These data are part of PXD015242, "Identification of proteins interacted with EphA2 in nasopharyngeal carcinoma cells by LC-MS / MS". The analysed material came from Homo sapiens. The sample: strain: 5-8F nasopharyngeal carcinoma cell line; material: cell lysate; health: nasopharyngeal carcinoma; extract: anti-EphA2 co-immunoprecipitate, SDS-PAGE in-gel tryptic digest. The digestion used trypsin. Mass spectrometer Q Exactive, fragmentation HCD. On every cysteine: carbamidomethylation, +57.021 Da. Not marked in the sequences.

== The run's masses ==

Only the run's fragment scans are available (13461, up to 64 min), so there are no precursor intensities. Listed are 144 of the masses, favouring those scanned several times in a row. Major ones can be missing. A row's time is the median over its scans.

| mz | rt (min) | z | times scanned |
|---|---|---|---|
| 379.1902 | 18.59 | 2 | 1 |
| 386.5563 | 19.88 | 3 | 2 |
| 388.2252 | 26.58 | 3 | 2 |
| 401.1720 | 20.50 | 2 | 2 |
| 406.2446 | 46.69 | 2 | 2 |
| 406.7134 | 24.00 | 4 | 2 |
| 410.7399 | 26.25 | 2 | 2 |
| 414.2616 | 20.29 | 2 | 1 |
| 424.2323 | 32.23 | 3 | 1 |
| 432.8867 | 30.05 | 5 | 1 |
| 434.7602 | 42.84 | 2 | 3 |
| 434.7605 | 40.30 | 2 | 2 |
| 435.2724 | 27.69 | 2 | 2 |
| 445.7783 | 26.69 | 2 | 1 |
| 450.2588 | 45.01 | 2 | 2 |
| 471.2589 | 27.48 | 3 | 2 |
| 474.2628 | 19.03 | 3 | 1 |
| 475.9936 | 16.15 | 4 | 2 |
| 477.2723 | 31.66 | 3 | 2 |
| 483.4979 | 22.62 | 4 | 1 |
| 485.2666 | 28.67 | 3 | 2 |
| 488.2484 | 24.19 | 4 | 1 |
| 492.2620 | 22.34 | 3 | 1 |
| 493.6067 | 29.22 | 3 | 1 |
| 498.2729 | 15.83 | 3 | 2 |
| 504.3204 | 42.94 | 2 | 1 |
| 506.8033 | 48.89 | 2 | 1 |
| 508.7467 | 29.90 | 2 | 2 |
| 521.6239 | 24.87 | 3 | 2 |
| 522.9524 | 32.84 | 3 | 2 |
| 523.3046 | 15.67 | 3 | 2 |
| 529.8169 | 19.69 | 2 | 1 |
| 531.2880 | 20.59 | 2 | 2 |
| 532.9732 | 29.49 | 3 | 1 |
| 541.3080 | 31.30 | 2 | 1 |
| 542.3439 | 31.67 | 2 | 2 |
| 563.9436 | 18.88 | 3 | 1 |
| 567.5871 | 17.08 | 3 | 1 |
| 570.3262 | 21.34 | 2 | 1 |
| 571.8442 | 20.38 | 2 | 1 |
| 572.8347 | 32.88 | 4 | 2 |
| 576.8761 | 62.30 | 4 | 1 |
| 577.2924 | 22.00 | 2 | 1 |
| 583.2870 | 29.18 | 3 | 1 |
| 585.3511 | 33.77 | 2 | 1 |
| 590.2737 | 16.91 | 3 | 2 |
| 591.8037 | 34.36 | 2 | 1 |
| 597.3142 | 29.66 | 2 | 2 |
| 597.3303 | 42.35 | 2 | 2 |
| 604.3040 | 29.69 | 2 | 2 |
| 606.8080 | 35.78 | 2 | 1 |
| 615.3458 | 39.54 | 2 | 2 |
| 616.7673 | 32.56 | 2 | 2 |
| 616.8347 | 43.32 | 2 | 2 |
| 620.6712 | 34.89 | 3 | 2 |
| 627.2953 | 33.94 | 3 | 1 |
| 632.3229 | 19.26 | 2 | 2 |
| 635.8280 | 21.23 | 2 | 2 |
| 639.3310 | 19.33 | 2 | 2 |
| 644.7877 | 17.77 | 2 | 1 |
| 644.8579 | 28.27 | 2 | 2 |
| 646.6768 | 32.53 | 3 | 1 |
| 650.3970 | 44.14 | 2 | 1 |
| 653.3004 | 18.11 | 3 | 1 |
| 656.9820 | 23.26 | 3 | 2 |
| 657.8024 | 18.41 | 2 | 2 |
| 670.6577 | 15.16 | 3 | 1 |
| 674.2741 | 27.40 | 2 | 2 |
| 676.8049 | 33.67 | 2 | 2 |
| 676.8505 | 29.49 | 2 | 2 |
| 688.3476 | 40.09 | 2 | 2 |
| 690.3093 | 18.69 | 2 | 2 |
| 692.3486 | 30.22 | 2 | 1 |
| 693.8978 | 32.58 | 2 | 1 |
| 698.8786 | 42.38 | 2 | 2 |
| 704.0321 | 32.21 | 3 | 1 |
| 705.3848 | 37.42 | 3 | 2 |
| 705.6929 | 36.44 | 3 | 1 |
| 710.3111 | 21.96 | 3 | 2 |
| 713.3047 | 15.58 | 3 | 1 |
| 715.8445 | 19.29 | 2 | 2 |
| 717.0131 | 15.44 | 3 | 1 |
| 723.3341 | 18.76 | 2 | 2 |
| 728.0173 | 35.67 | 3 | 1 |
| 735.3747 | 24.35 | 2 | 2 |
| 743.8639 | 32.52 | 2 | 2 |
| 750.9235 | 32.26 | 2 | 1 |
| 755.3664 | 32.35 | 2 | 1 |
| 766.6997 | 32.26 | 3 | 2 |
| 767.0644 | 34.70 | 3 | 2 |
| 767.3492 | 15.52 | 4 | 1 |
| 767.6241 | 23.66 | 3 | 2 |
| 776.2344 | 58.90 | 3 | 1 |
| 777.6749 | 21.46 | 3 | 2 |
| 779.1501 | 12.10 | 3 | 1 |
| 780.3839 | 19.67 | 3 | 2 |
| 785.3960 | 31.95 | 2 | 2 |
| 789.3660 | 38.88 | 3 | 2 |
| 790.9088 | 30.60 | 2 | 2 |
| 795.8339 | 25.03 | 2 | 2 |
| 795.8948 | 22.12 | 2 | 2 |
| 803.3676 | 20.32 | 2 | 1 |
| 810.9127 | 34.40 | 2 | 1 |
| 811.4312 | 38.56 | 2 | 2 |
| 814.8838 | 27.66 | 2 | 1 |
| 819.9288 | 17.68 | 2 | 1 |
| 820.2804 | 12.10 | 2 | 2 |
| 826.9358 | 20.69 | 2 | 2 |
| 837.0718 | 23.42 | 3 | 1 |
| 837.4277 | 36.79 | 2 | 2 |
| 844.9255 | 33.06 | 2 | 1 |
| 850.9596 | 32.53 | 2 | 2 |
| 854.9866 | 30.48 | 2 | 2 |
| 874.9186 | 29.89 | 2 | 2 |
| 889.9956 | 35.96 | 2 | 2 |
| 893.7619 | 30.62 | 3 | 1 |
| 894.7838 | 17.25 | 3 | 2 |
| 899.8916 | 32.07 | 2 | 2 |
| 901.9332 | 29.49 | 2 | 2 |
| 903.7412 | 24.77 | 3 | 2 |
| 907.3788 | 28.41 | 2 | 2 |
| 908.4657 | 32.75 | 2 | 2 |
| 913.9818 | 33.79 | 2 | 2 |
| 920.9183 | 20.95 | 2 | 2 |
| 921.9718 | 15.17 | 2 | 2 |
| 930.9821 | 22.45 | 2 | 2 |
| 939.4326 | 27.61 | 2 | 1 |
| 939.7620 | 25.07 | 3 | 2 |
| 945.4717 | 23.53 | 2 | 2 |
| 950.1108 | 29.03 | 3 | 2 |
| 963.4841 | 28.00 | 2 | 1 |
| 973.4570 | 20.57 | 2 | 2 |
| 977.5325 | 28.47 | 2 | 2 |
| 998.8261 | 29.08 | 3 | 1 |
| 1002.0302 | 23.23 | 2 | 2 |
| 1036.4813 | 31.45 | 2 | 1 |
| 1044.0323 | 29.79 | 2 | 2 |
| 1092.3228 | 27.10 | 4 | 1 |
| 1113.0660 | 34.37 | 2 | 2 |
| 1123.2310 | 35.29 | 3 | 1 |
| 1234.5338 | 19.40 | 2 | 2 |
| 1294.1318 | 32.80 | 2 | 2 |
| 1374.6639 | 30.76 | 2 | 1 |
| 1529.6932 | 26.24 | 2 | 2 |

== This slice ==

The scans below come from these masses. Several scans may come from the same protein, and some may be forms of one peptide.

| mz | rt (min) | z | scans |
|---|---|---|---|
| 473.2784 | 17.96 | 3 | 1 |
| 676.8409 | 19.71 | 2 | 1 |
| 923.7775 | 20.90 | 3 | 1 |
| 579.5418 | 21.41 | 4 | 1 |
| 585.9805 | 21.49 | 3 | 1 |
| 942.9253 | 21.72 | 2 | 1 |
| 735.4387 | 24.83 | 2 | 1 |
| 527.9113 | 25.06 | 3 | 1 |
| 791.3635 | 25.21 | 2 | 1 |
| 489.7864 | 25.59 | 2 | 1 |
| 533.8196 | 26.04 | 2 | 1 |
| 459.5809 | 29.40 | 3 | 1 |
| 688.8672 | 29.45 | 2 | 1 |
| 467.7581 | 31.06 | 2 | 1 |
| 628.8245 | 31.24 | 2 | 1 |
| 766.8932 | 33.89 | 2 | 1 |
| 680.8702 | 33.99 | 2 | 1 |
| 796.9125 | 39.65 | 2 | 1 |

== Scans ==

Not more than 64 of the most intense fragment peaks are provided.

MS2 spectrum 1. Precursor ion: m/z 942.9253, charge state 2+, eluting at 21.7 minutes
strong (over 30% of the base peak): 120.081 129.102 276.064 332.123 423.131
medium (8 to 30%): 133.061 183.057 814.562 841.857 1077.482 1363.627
Sequence: DCFVTGKWEDDKDAAK (90%)
Protein: Ribosome biogenesis protein BMS1 homolog (BMS1, Q14692)
Marked peaks: 120.081 (Imm-F), 129.102 (y1-18), 276.064 (b2), 423.131 (b3), 1077.482 (y9), 1363.627 (y12)

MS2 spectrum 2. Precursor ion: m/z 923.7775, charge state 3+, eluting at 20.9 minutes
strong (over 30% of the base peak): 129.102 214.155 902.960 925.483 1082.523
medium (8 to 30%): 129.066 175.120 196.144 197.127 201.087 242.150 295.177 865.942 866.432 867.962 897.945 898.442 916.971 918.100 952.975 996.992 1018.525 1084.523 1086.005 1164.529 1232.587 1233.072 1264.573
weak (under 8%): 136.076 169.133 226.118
Sequence: QIAESANSSSPQSSAGGKPAM[Oxidation]SYASALR (60%)
Protein: Probable helicase with zinc finger domain (HELZ, P42694), if the peptide is right
Marked peaks: 136.076 (Imm-Y), 175.120 (y1), 214.155 (a2), 242.150 (b2), 295.177 (b3-18), 865.942 (y18-64(2+)), 897.945 (y18(2+)), 898.442 (y18(2+) M+1), 918.100 (parent-17(3+)), 1018.525 (y10-64), 1082.523 (y10), 1164.529 (y24(2+)), 1232.587 (y26-64(2+)), 1233.072 (b26-17(2+)), 1264.573 (y26(2+))

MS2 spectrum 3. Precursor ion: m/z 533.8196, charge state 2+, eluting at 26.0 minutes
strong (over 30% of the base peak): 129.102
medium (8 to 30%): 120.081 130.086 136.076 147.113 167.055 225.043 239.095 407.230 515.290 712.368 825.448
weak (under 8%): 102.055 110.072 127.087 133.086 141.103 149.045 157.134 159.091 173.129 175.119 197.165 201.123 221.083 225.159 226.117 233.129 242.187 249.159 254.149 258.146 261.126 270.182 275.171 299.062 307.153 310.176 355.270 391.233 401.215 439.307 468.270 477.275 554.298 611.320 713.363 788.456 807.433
Sequence: LKLTGFPYK (99%)
Protein: Ribosome biogenesis protein BMS1 homolog (BMS1, Q14692)
Marked peaks: 120.081 (Imm-F), 129.102 (y1-18), 130.086 (y1-17), 136.076 (Imm-Y), 147.113 (y1), 225.159 (b2-17), 242.187 (b2), 310.176 (y2), 355.270 (b3), 407.230 (y3), 468.270 (y8-18(2+)), 477.275 (y8(2+)), 554.298 (y4), 611.320 (y5), 712.368 (y6), 807.433 (y7-18), 825.448 (y7)

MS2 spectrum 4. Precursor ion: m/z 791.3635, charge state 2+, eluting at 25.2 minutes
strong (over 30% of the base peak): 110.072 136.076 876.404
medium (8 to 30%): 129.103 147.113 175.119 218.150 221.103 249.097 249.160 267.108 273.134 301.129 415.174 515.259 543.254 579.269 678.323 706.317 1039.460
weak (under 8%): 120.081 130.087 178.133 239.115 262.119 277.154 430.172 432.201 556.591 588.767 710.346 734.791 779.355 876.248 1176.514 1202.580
Sequence: LYEHYPAEFPCR (99%)
Protein: Probable helicase with zinc finger domain (HELZ, P42694)
Marked peaks: 110.072 (Imm-H), 120.081 (Imm-F), 136.076 (Imm-Y), 175.119 (y1), 239.115 (internal-EH-28), 249.097 (internal-EH-18), 249.160 (a2), 267.108 (internal-EH), 273.134 (internal-HY-28), 277.154 (b2), 301.129 (internal-HY), 415.174 (y3-17), 430.172 (internal-YEH), 432.201 (y3), 515.259 (a4), 543.254 (b4), 579.269 (y4), 588.767 (y9(2+)), 678.323 (a5), 706.317 (b5), 779.355 (y6), 876.404 (y7), 1039.460 (y8), 1176.514 (y9)

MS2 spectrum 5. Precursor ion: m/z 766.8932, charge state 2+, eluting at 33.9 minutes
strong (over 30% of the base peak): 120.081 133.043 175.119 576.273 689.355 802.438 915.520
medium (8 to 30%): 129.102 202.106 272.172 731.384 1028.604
Sequence: CTDQLLLLGQTDR (99%)
Protein: WD repeat-containing protein 11 (WDR11, Q9BZH6)
Marked peaks: 133.043 (a1), 175.119 (y1), 576.273 (y5), 689.355 (y6), 802.438 (y7), 915.520 (y8), 1028.604 (y9)

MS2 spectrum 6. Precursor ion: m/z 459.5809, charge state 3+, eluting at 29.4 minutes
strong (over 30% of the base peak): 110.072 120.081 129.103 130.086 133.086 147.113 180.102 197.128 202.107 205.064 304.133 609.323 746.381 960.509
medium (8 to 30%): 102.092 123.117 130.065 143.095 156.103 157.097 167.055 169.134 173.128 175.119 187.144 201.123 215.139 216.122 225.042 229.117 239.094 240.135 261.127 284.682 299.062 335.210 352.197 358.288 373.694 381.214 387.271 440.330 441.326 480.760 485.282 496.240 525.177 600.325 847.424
Sequence: IM[Oxidation]GVLTHLDSFK (99%)
Protein: Ribosome biogenesis protein BMS1 homolog (BMS1, Q14692)
Marked peaks: 110.072 (Imm-H), 120.081 (Imm-F), 129.103 (y1-18), 130.086 (y1-17), 147.113 (y1), 197.128 (b2-64), 261.127 (b2), 304.133 (internal-M[Oxidation]GV), 352.197 (internal-LTH), 373.694 (y6(2+)), 381.214 (y3), 480.760 (y8(2+)), 496.240 (y4), 609.323 (y5), 746.381 (y6), 847.424 (y7), 960.509 (y8)

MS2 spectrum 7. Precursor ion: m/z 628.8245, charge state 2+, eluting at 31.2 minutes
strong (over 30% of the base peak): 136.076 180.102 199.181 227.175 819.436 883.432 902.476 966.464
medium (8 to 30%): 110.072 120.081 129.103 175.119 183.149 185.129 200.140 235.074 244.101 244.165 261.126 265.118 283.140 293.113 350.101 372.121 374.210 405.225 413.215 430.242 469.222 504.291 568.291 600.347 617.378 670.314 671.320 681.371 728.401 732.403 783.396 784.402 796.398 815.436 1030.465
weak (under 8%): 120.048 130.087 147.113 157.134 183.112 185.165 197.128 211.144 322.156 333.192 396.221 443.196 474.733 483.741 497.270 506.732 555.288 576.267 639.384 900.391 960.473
Sequence: LLM[Oxidation]SDIVFM[Oxidation]R (99%)
Protein: Ribosome biogenesis protein BMS1 homolog (BMS1, Q14692)
Marked peaks: 120.081 (Imm-F), 175.119 (y1), 199.181 (a2), 227.175 (b2), 322.156 (y2), 350.101 (internal-M[Oxidation]SD), 374.210 (b3), 405.225 (y3-64), 469.222 (y3), 504.291 (y4-64), 506.732 (y8-18(2+)), 568.291 (y4), 576.267 (b5), 617.378 (y5-64), 681.371 (y5), 732.403 (y6-64), 796.398 (y6), 819.436 (y7-64), 883.432 (y7), 966.464 (y8-64), 1030.465 (y8)

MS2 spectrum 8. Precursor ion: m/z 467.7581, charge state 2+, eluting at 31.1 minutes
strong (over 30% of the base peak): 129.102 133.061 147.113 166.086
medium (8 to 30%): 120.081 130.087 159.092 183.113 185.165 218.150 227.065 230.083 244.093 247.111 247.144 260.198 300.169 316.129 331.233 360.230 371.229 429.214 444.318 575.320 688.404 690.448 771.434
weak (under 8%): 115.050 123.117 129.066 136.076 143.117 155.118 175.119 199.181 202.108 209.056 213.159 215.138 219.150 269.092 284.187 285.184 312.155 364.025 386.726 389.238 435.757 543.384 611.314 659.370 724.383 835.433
Sequence: VM[Oxidation]IWELK (99%)
Protein: WD repeat-containing protein 11 (WDR11, Q9BZH6)
Marked peaks: 129.102 (y1-18), 130.087 (y1-17), 147.113 (y1), 159.092 (Imm-W), 183.113 (b2-64), 247.111 (b2), 260.198 (y2), 371.229 (y3-18), 389.238 (y3), 429.214 (internal-IWE), 435.757 (parent-64(2+)), 575.320 (y4), 688.404 (y5), 771.434 (y6-64), 835.433 (y6)

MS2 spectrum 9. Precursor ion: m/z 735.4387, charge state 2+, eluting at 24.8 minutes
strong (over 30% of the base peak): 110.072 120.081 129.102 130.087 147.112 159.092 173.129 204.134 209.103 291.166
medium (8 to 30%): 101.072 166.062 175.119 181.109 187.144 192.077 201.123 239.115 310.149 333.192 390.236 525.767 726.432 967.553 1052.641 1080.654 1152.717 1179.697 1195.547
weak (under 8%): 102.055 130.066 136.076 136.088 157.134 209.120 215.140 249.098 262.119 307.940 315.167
Sequence: LTEIRGPVTIVSGK (90%)
Protein: Ribosome biogenesis protein BMS1 homolog (BMS1, Q14692)
Marked peaks: 102.055 (Imm-E), 129.102 (y1-18), 130.087 (y1-17), 147.112 (y1), 187.144 (a2), 204.134 (y2), 215.140 (b2), 291.166 (y3), 390.236 (y4), 726.432 (parent-18(2+)), 967.553 (b9), 1052.641 (a10), 1080.654 (b10), 1179.697 (b11)

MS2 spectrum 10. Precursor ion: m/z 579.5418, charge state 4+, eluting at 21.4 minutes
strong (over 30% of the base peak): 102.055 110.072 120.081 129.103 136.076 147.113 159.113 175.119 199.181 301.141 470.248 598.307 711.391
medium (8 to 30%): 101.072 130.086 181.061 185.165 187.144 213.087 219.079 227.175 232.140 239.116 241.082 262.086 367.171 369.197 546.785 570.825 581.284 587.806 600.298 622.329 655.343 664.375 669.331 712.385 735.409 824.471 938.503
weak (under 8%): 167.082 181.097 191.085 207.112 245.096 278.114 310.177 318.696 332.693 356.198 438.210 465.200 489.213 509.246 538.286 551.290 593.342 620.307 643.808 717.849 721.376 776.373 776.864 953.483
Sequence: IITHQAAM[Oxidation]AYNM[Oxidation]NLLQTHGR (99%)
Protein: Probable helicase with zinc finger domain (HELZ, P42694)
Marked peaks: 101.072 (Imm-Q), 110.072 (Imm-H), 136.076 (Imm-Y), 175.119 (y1), 191.085 (internal-AM[Oxidation]-28), 199.181 (a2), 219.079 (internal-AM[Oxidation]), 227.175 (b2), 232.140 (y2), 239.116 (internal-TH), 262.086 (internal-NM[Oxidation]), 278.114 (internal-YN), 332.693 (b6(2+)), 356.198 (y6(2+)), 367.171 (internal-THQ), 369.197 (y3), 438.210 (internal-THQA), 470.248 (y4), 489.213 (internal-NM[Oxidation]NL), 581.284 (y5-17), 593.342 (b5), 598.307 (y5), 600.298 (y10(2+)), 664.375 (b6), 711.391 (y6), 735.409 (b7), 824.471 (y7), 938.503 (y8), 953.483 (b9)

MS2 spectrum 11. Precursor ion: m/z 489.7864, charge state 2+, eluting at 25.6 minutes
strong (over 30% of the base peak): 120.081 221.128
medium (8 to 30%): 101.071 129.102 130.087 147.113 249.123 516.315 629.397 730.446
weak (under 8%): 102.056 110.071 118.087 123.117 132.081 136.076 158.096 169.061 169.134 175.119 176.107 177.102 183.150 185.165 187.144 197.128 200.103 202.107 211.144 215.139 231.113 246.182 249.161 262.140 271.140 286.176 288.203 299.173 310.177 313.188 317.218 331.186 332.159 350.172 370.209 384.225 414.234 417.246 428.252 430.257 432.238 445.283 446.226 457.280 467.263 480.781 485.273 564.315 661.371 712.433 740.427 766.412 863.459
Sequence: TFTLAQAVK (99%)
Protein: Probable helicase with zinc finger domain (HELZ, P42694)
Marked peaks: 101.071 (Imm-Q), 120.081 (Imm-F), 129.102 (y1-18), 130.087 (y1-17), 147.113 (y1), 187.144 (internal-TL-28), 197.128 (internal-TL-18), 200.103 (internal-AQ), 215.139 (internal-TL), 221.128 (a2), 231.113 (b2-18), 246.182 (y2), 249.123 (b2), 271.140 (internal-AQA), 286.176 (internal-TLA), 299.173 (internal-QAV), 313.188 (internal-LAQ), 317.218 (y3), 332.159 (b3-18), 350.172 (b3), 370.209 (internal-AQAV), 384.225 (internal-LAQA), 414.234 (internal-TLAQ), 428.252 (y4-17), 430.257 (y8-18(2+)), 445.283 (y4), 480.781 (parent-18(2+)), 516.315 (y5), 629.397 (y6), 712.433 (y7-18), 730.446 (y7)

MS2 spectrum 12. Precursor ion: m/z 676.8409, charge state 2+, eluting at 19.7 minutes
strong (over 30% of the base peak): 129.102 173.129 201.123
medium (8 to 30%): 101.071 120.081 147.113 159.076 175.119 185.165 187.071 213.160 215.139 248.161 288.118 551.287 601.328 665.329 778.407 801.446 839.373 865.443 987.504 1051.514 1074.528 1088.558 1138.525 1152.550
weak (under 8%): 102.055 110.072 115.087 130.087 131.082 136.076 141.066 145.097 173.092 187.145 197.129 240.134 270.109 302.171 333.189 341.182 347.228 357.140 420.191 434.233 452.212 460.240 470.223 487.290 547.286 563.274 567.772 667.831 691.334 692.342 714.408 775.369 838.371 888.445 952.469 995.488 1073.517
Sequence: SLTGESLNGM[Oxidation]VTK (99%)
Protein: Probable helicase with zinc finger domain (HELZ, P42694)
Marked peaks: 102.055 (Imm-E), 129.102 (y1-18), 130.087 (y1-17), 131.082 (internal-TG-28), 141.066 (internal-TG-18), 147.113 (y1), 159.076 (internal-TG), 173.129 (a2), 187.071 (internal-GE), 187.145 (internal-LT-28), 197.129 (internal-LT-18), 201.123 (b2), 215.139 (internal-LT), 248.161 (y2), 270.109 (internal-TGE-18), 288.118 (internal-TGE), 302.171 (b3), 341.182 (b4-18), 347.228 (y3), 470.223 (b5-18), 487.290 (y5-64), 551.287 (y5), 567.772 (y11-18(2+)), 601.328 (y6-64), 665.329 (y6), 667.831 (parent-18(2+)), 778.407 (y7), 801.446 (y8-64), 865.443 (y8), 987.504 (y10-64), 1051.514 (y10), 1088.558 (y11-64), 1152.550 (y11)

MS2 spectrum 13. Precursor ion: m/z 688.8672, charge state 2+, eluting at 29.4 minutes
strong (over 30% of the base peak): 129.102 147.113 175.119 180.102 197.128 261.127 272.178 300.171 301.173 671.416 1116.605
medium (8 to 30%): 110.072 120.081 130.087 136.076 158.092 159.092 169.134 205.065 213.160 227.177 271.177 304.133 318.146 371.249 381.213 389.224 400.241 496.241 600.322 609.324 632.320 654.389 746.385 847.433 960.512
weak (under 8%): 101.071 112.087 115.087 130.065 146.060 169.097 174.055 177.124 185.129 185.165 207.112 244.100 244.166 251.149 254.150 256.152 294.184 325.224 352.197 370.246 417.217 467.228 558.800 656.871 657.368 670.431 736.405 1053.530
Same neutral mass as scan 6, at another charge and at about the same time. The peaks in common include that scan's b2, y1, y3, y4, y5, y6, y7 and y8.
Sequence: IM[Oxidation]GVLTHLDSFK (99%)
Protein: Ribosome biogenesis protein BMS1 homolog (BMS1, Q14692)
Marked peaks: 110.072 (Imm-H), 120.081 (Imm-F), 129.102 (y1-18), 130.087 (y1-17), 147.113 (y1), 197.128 (b2-64), 254.150 (b3-64), 261.127 (b2), 294.184 (y2), 304.133 (internal-M[Oxidation]GV), 318.146 (b3), 352.197 (internal-LTH), 381.213 (y3), 389.224 (a4), 417.217 (b4), 467.228 (internal-THLD), 496.241 (y4), 558.800 (y10(2+)), 600.322 (y11-64(2+)), 609.324 (y5), 632.320 (y11(2+)), 656.871 (parent-64(2+)), 657.368 (parent-64(2+) M+1), 746.385 (y6), 847.433 (y7), 960.512 (y8), 1116.605 (y10)

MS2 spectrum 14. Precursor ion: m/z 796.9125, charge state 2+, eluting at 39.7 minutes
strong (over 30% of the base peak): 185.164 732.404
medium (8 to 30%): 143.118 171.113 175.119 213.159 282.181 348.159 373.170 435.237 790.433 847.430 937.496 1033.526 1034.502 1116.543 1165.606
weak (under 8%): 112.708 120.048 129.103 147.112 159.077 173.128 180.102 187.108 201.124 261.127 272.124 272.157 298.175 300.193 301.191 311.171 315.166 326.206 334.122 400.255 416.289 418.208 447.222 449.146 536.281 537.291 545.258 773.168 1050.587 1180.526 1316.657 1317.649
Sequence: IVSLM[Oxidation]WDPVTPYR (99%)
Protein: Elongator complex protein 1 (ELP1, O95163)
Marked peaks: 173.128 (internal-SL-28), 175.119 (y1), 185.164 (a2), 187.108 (internal-VS), 201.124 (internal-SL), 213.159 (b2), 261.127 (internal-LM[Oxidation]), 282.181 (b3-18), 298.175 (internal-PVT), 300.193 (b3), 334.122 (internal-M[Oxidation]W), 348.159 (internal-SLM[Oxidation]), 418.208 (y3-17), 435.237 (y3), 449.146 (internal-M[Oxidation]WD), 536.281 (y4), 732.404 (y6), 847.430 (y7), 1033.526 (y8), 1116.543 (y9-64), 1180.526 (y9), 1316.657 (y11-64), 1317.649 (y11-64 M+1)

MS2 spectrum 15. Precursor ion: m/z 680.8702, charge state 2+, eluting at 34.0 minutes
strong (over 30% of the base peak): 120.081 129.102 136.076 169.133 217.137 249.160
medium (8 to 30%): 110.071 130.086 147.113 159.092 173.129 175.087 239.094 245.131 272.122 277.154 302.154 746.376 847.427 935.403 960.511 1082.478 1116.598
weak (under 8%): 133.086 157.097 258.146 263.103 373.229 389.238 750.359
Relative to scan 13, the neutral mass is about 15.99 Da lighter. Shared peaks include scan 13's y1, y6, y7, y8 and y10. Shifted by that mass: that scan's b2 to 245.131, b3 to 302.154.
Sequence: IMGVLTHLDSFK (99%)
Protein: Ribosome biogenesis protein BMS1 homolog (BMS1, Q14692)
Marked peaks: 110.071 (Imm-H), 120.081 (Imm-F), 129.102 (y1-18), 130.086 (y1-17), 147.113 (y1), 217.137 (a2), 245.131 (b2), 277.154 (y2-17), 302.154 (b3), 746.376 (y6), 847.427 (y7), 960.511 (y8), 1116.598 (y10)

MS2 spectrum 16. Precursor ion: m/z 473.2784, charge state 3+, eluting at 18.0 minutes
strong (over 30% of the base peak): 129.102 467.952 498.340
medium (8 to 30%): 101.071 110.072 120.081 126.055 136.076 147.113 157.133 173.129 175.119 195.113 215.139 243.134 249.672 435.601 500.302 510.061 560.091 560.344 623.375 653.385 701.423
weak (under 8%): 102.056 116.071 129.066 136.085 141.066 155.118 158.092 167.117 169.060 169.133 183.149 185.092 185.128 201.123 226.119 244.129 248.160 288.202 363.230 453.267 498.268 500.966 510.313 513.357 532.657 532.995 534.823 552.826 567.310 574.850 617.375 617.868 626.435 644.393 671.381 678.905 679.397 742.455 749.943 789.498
Sequence: ANKDSLYKPILR (99%)
Protein: Ribosome biogenesis protein BMS1 homolog (BMS1, Q14692)
Marked peaks: 136.076 (Imm-Y), 158.092 (a2), 169.060 (b2-17), 175.119 (y1), 249.672 (y4(2+)), 288.202 (y2), 498.340 (y4), 552.826 (y9(2+)), 626.435 (y5), 789.498 (y6)

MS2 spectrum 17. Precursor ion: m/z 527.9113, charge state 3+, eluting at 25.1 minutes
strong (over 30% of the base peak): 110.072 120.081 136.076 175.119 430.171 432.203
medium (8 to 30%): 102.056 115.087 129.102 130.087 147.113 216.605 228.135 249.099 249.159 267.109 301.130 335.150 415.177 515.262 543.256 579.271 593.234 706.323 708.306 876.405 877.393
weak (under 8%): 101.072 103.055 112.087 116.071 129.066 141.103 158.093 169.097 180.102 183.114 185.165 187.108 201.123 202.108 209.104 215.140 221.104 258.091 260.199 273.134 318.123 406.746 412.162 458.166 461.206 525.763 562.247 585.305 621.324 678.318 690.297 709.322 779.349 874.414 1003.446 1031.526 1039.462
Same neutral mass as scan 4, in a different charge state and at about the same time. Shared peaks include that scan's b4, b5, y1, y3, y4, y6, y7 and y8.
Sequence: LYEHYPAEFPCR (99%)
Protein: Probable helicase with zinc finger domain (HELZ, P42694)
Marked peaks: 102.056 (Imm-E), 110.072 (Imm-H), 112.087 (Imm-R-17), 120.081 (Imm-F), 136.076 (Imm-Y), 141.103 (internal-PA-28), 158.093 (y1-17), 169.097 (internal-PA), 175.119 (y1), 216.605 (y3(2+)), 249.099 (internal-EH-18), 249.159 (a2), 258.091 (internal-PC), 267.109 (internal-EH), 273.134 (internal-HY-28), 301.130 (internal-HY), 318.123 (y2-17), 335.150 (y2), 412.162 (internal-YEH-18), 415.177 (y3-17), 430.171 (internal-YEH), 432.203 (y3), 461.206 (internal-YPAE), 515.262 (a4), 543.256 (b4), 562.247 (y4-17), 579.271 (y4), 593.234 (internal-YEHY), 690.297 (y5-18), 706.323 (b5), 708.306 (y5), 779.349 (y6), 874.414 (b7), 876.405 (y7), 1003.446 (b8), 1039.462 (y8)

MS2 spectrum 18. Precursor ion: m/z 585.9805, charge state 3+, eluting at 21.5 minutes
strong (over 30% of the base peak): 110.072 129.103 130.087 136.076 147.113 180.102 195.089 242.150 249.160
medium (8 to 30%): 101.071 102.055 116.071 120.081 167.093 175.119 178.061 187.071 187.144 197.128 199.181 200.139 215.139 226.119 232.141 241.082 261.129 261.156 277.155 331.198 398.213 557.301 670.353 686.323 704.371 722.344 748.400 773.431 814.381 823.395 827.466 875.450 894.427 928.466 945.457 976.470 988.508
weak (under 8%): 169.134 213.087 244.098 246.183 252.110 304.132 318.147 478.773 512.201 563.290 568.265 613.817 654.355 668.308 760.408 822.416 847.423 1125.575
Compared with scan 6, the neutral mass is about 379.20 Da heavier. Recurring here: that scan's b2 and y1. Moved by the same mass, divided by the ion's charge: scan 6's y3 to 760.408 (y6 here), y4 to 875.450 (y7 here), y5 to 988.508 (y8 here), y6 to 1125.575 (y9 here), y6(2+) to 563.290 (y9(2+) here).
Sequence: IM[Oxidation]GVLTHLDSFKHNK (99%)
Protein: Ribosome biogenesis protein BMS1 homolog (BMS1, Q14692)
Marked peaks: 110.072 (Imm-H), 120.081 (Imm-F), 129.103 (y1-18), 130.087 (y1-17), 147.113 (y1), 197.128 (b2-64), 261.129 (b2), 261.156 (y2), 304.132 (internal-M[Oxidation]GV), 318.147 (b3), 398.213 (y3), 563.290 (y9(2+)), 613.817 (y10(2+)), 670.353 (y11(2+)), 748.400 (b13(2+)), 760.408 (y6), 875.450 (y7), 988.508 (y8), 1125.575 (y9)

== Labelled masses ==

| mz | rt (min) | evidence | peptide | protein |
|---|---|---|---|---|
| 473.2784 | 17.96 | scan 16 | ANKDSLYKPILR | BMS1 |
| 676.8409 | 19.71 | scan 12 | SLTGESLNGM[Oxidation]VTK | HELZ |
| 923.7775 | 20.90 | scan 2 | QIAESANSSSPQSSAGGKPAM[Oxidation]SYASALR (uncertain) | HELZ, if the peptide is right |
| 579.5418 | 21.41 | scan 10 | IITHQAAM[Oxidation]AYNM[Oxidation]NLLQTHGR | HELZ |
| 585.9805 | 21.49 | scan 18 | IM[Oxidation]GVLTHLDSFKHNK | BMS1 |
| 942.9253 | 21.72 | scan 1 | DCFVTGKWEDDKDAAK | BMS1 |
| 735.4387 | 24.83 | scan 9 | LTEIRGPVTIVSGK | BMS1 |
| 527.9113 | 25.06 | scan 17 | LYEHYPAEFPCR | HELZ |
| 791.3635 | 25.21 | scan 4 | LYEHYPAEFPCR | HELZ |
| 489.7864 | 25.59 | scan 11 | TFTLAQAVK | HELZ |
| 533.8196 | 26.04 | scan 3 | LKLTGFPYK | BMS1 |
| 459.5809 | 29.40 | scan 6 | IM[Oxidation]GVLTHLDSFK | BMS1 |
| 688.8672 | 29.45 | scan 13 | IM[Oxidation]GVLTHLDSFK | BMS1 |
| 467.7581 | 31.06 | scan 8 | VM[Oxidation]IWELK | WDR11 |
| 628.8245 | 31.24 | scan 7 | LLM[Oxidation]SDIVFM[Oxidation]R | BMS1 |
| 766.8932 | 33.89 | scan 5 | CTDQLLLLGQTDR | WDR11 |
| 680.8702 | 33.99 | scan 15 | IMGVLTHLDSFK | BMS1 |
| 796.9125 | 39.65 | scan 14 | IVSLM[Oxidation]WDPVTPYR | ELP1 |

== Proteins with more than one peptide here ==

- Scans 1, 3, 6, 7, 9, 13, 15, 16 and 18: 7 peptides of Ribosome biogenesis protein BMS1 homolog (BMS1, Q14692). These scans cover residues 111-124, 179-193, 756-771, 1027-1035, 1090-1099 and 1145-1156 of its 1282 residues.
- Scans 4, 10, 11, 12 and 17: 4 peptides of Probable helicase with zinc finger domain (HELZ, P42694). These scans cover residues 118-130, 675-683, 848-859 and 1226-1245 of its 1942 residues. Scan 2 may belong here too.
- Scans 5 and 8: 2 peptides of WD repeat-containing protein 11 (WDR11, Q9BZH6). These scans cover residues 380-386 and 1000-1012 of its 1224 residues.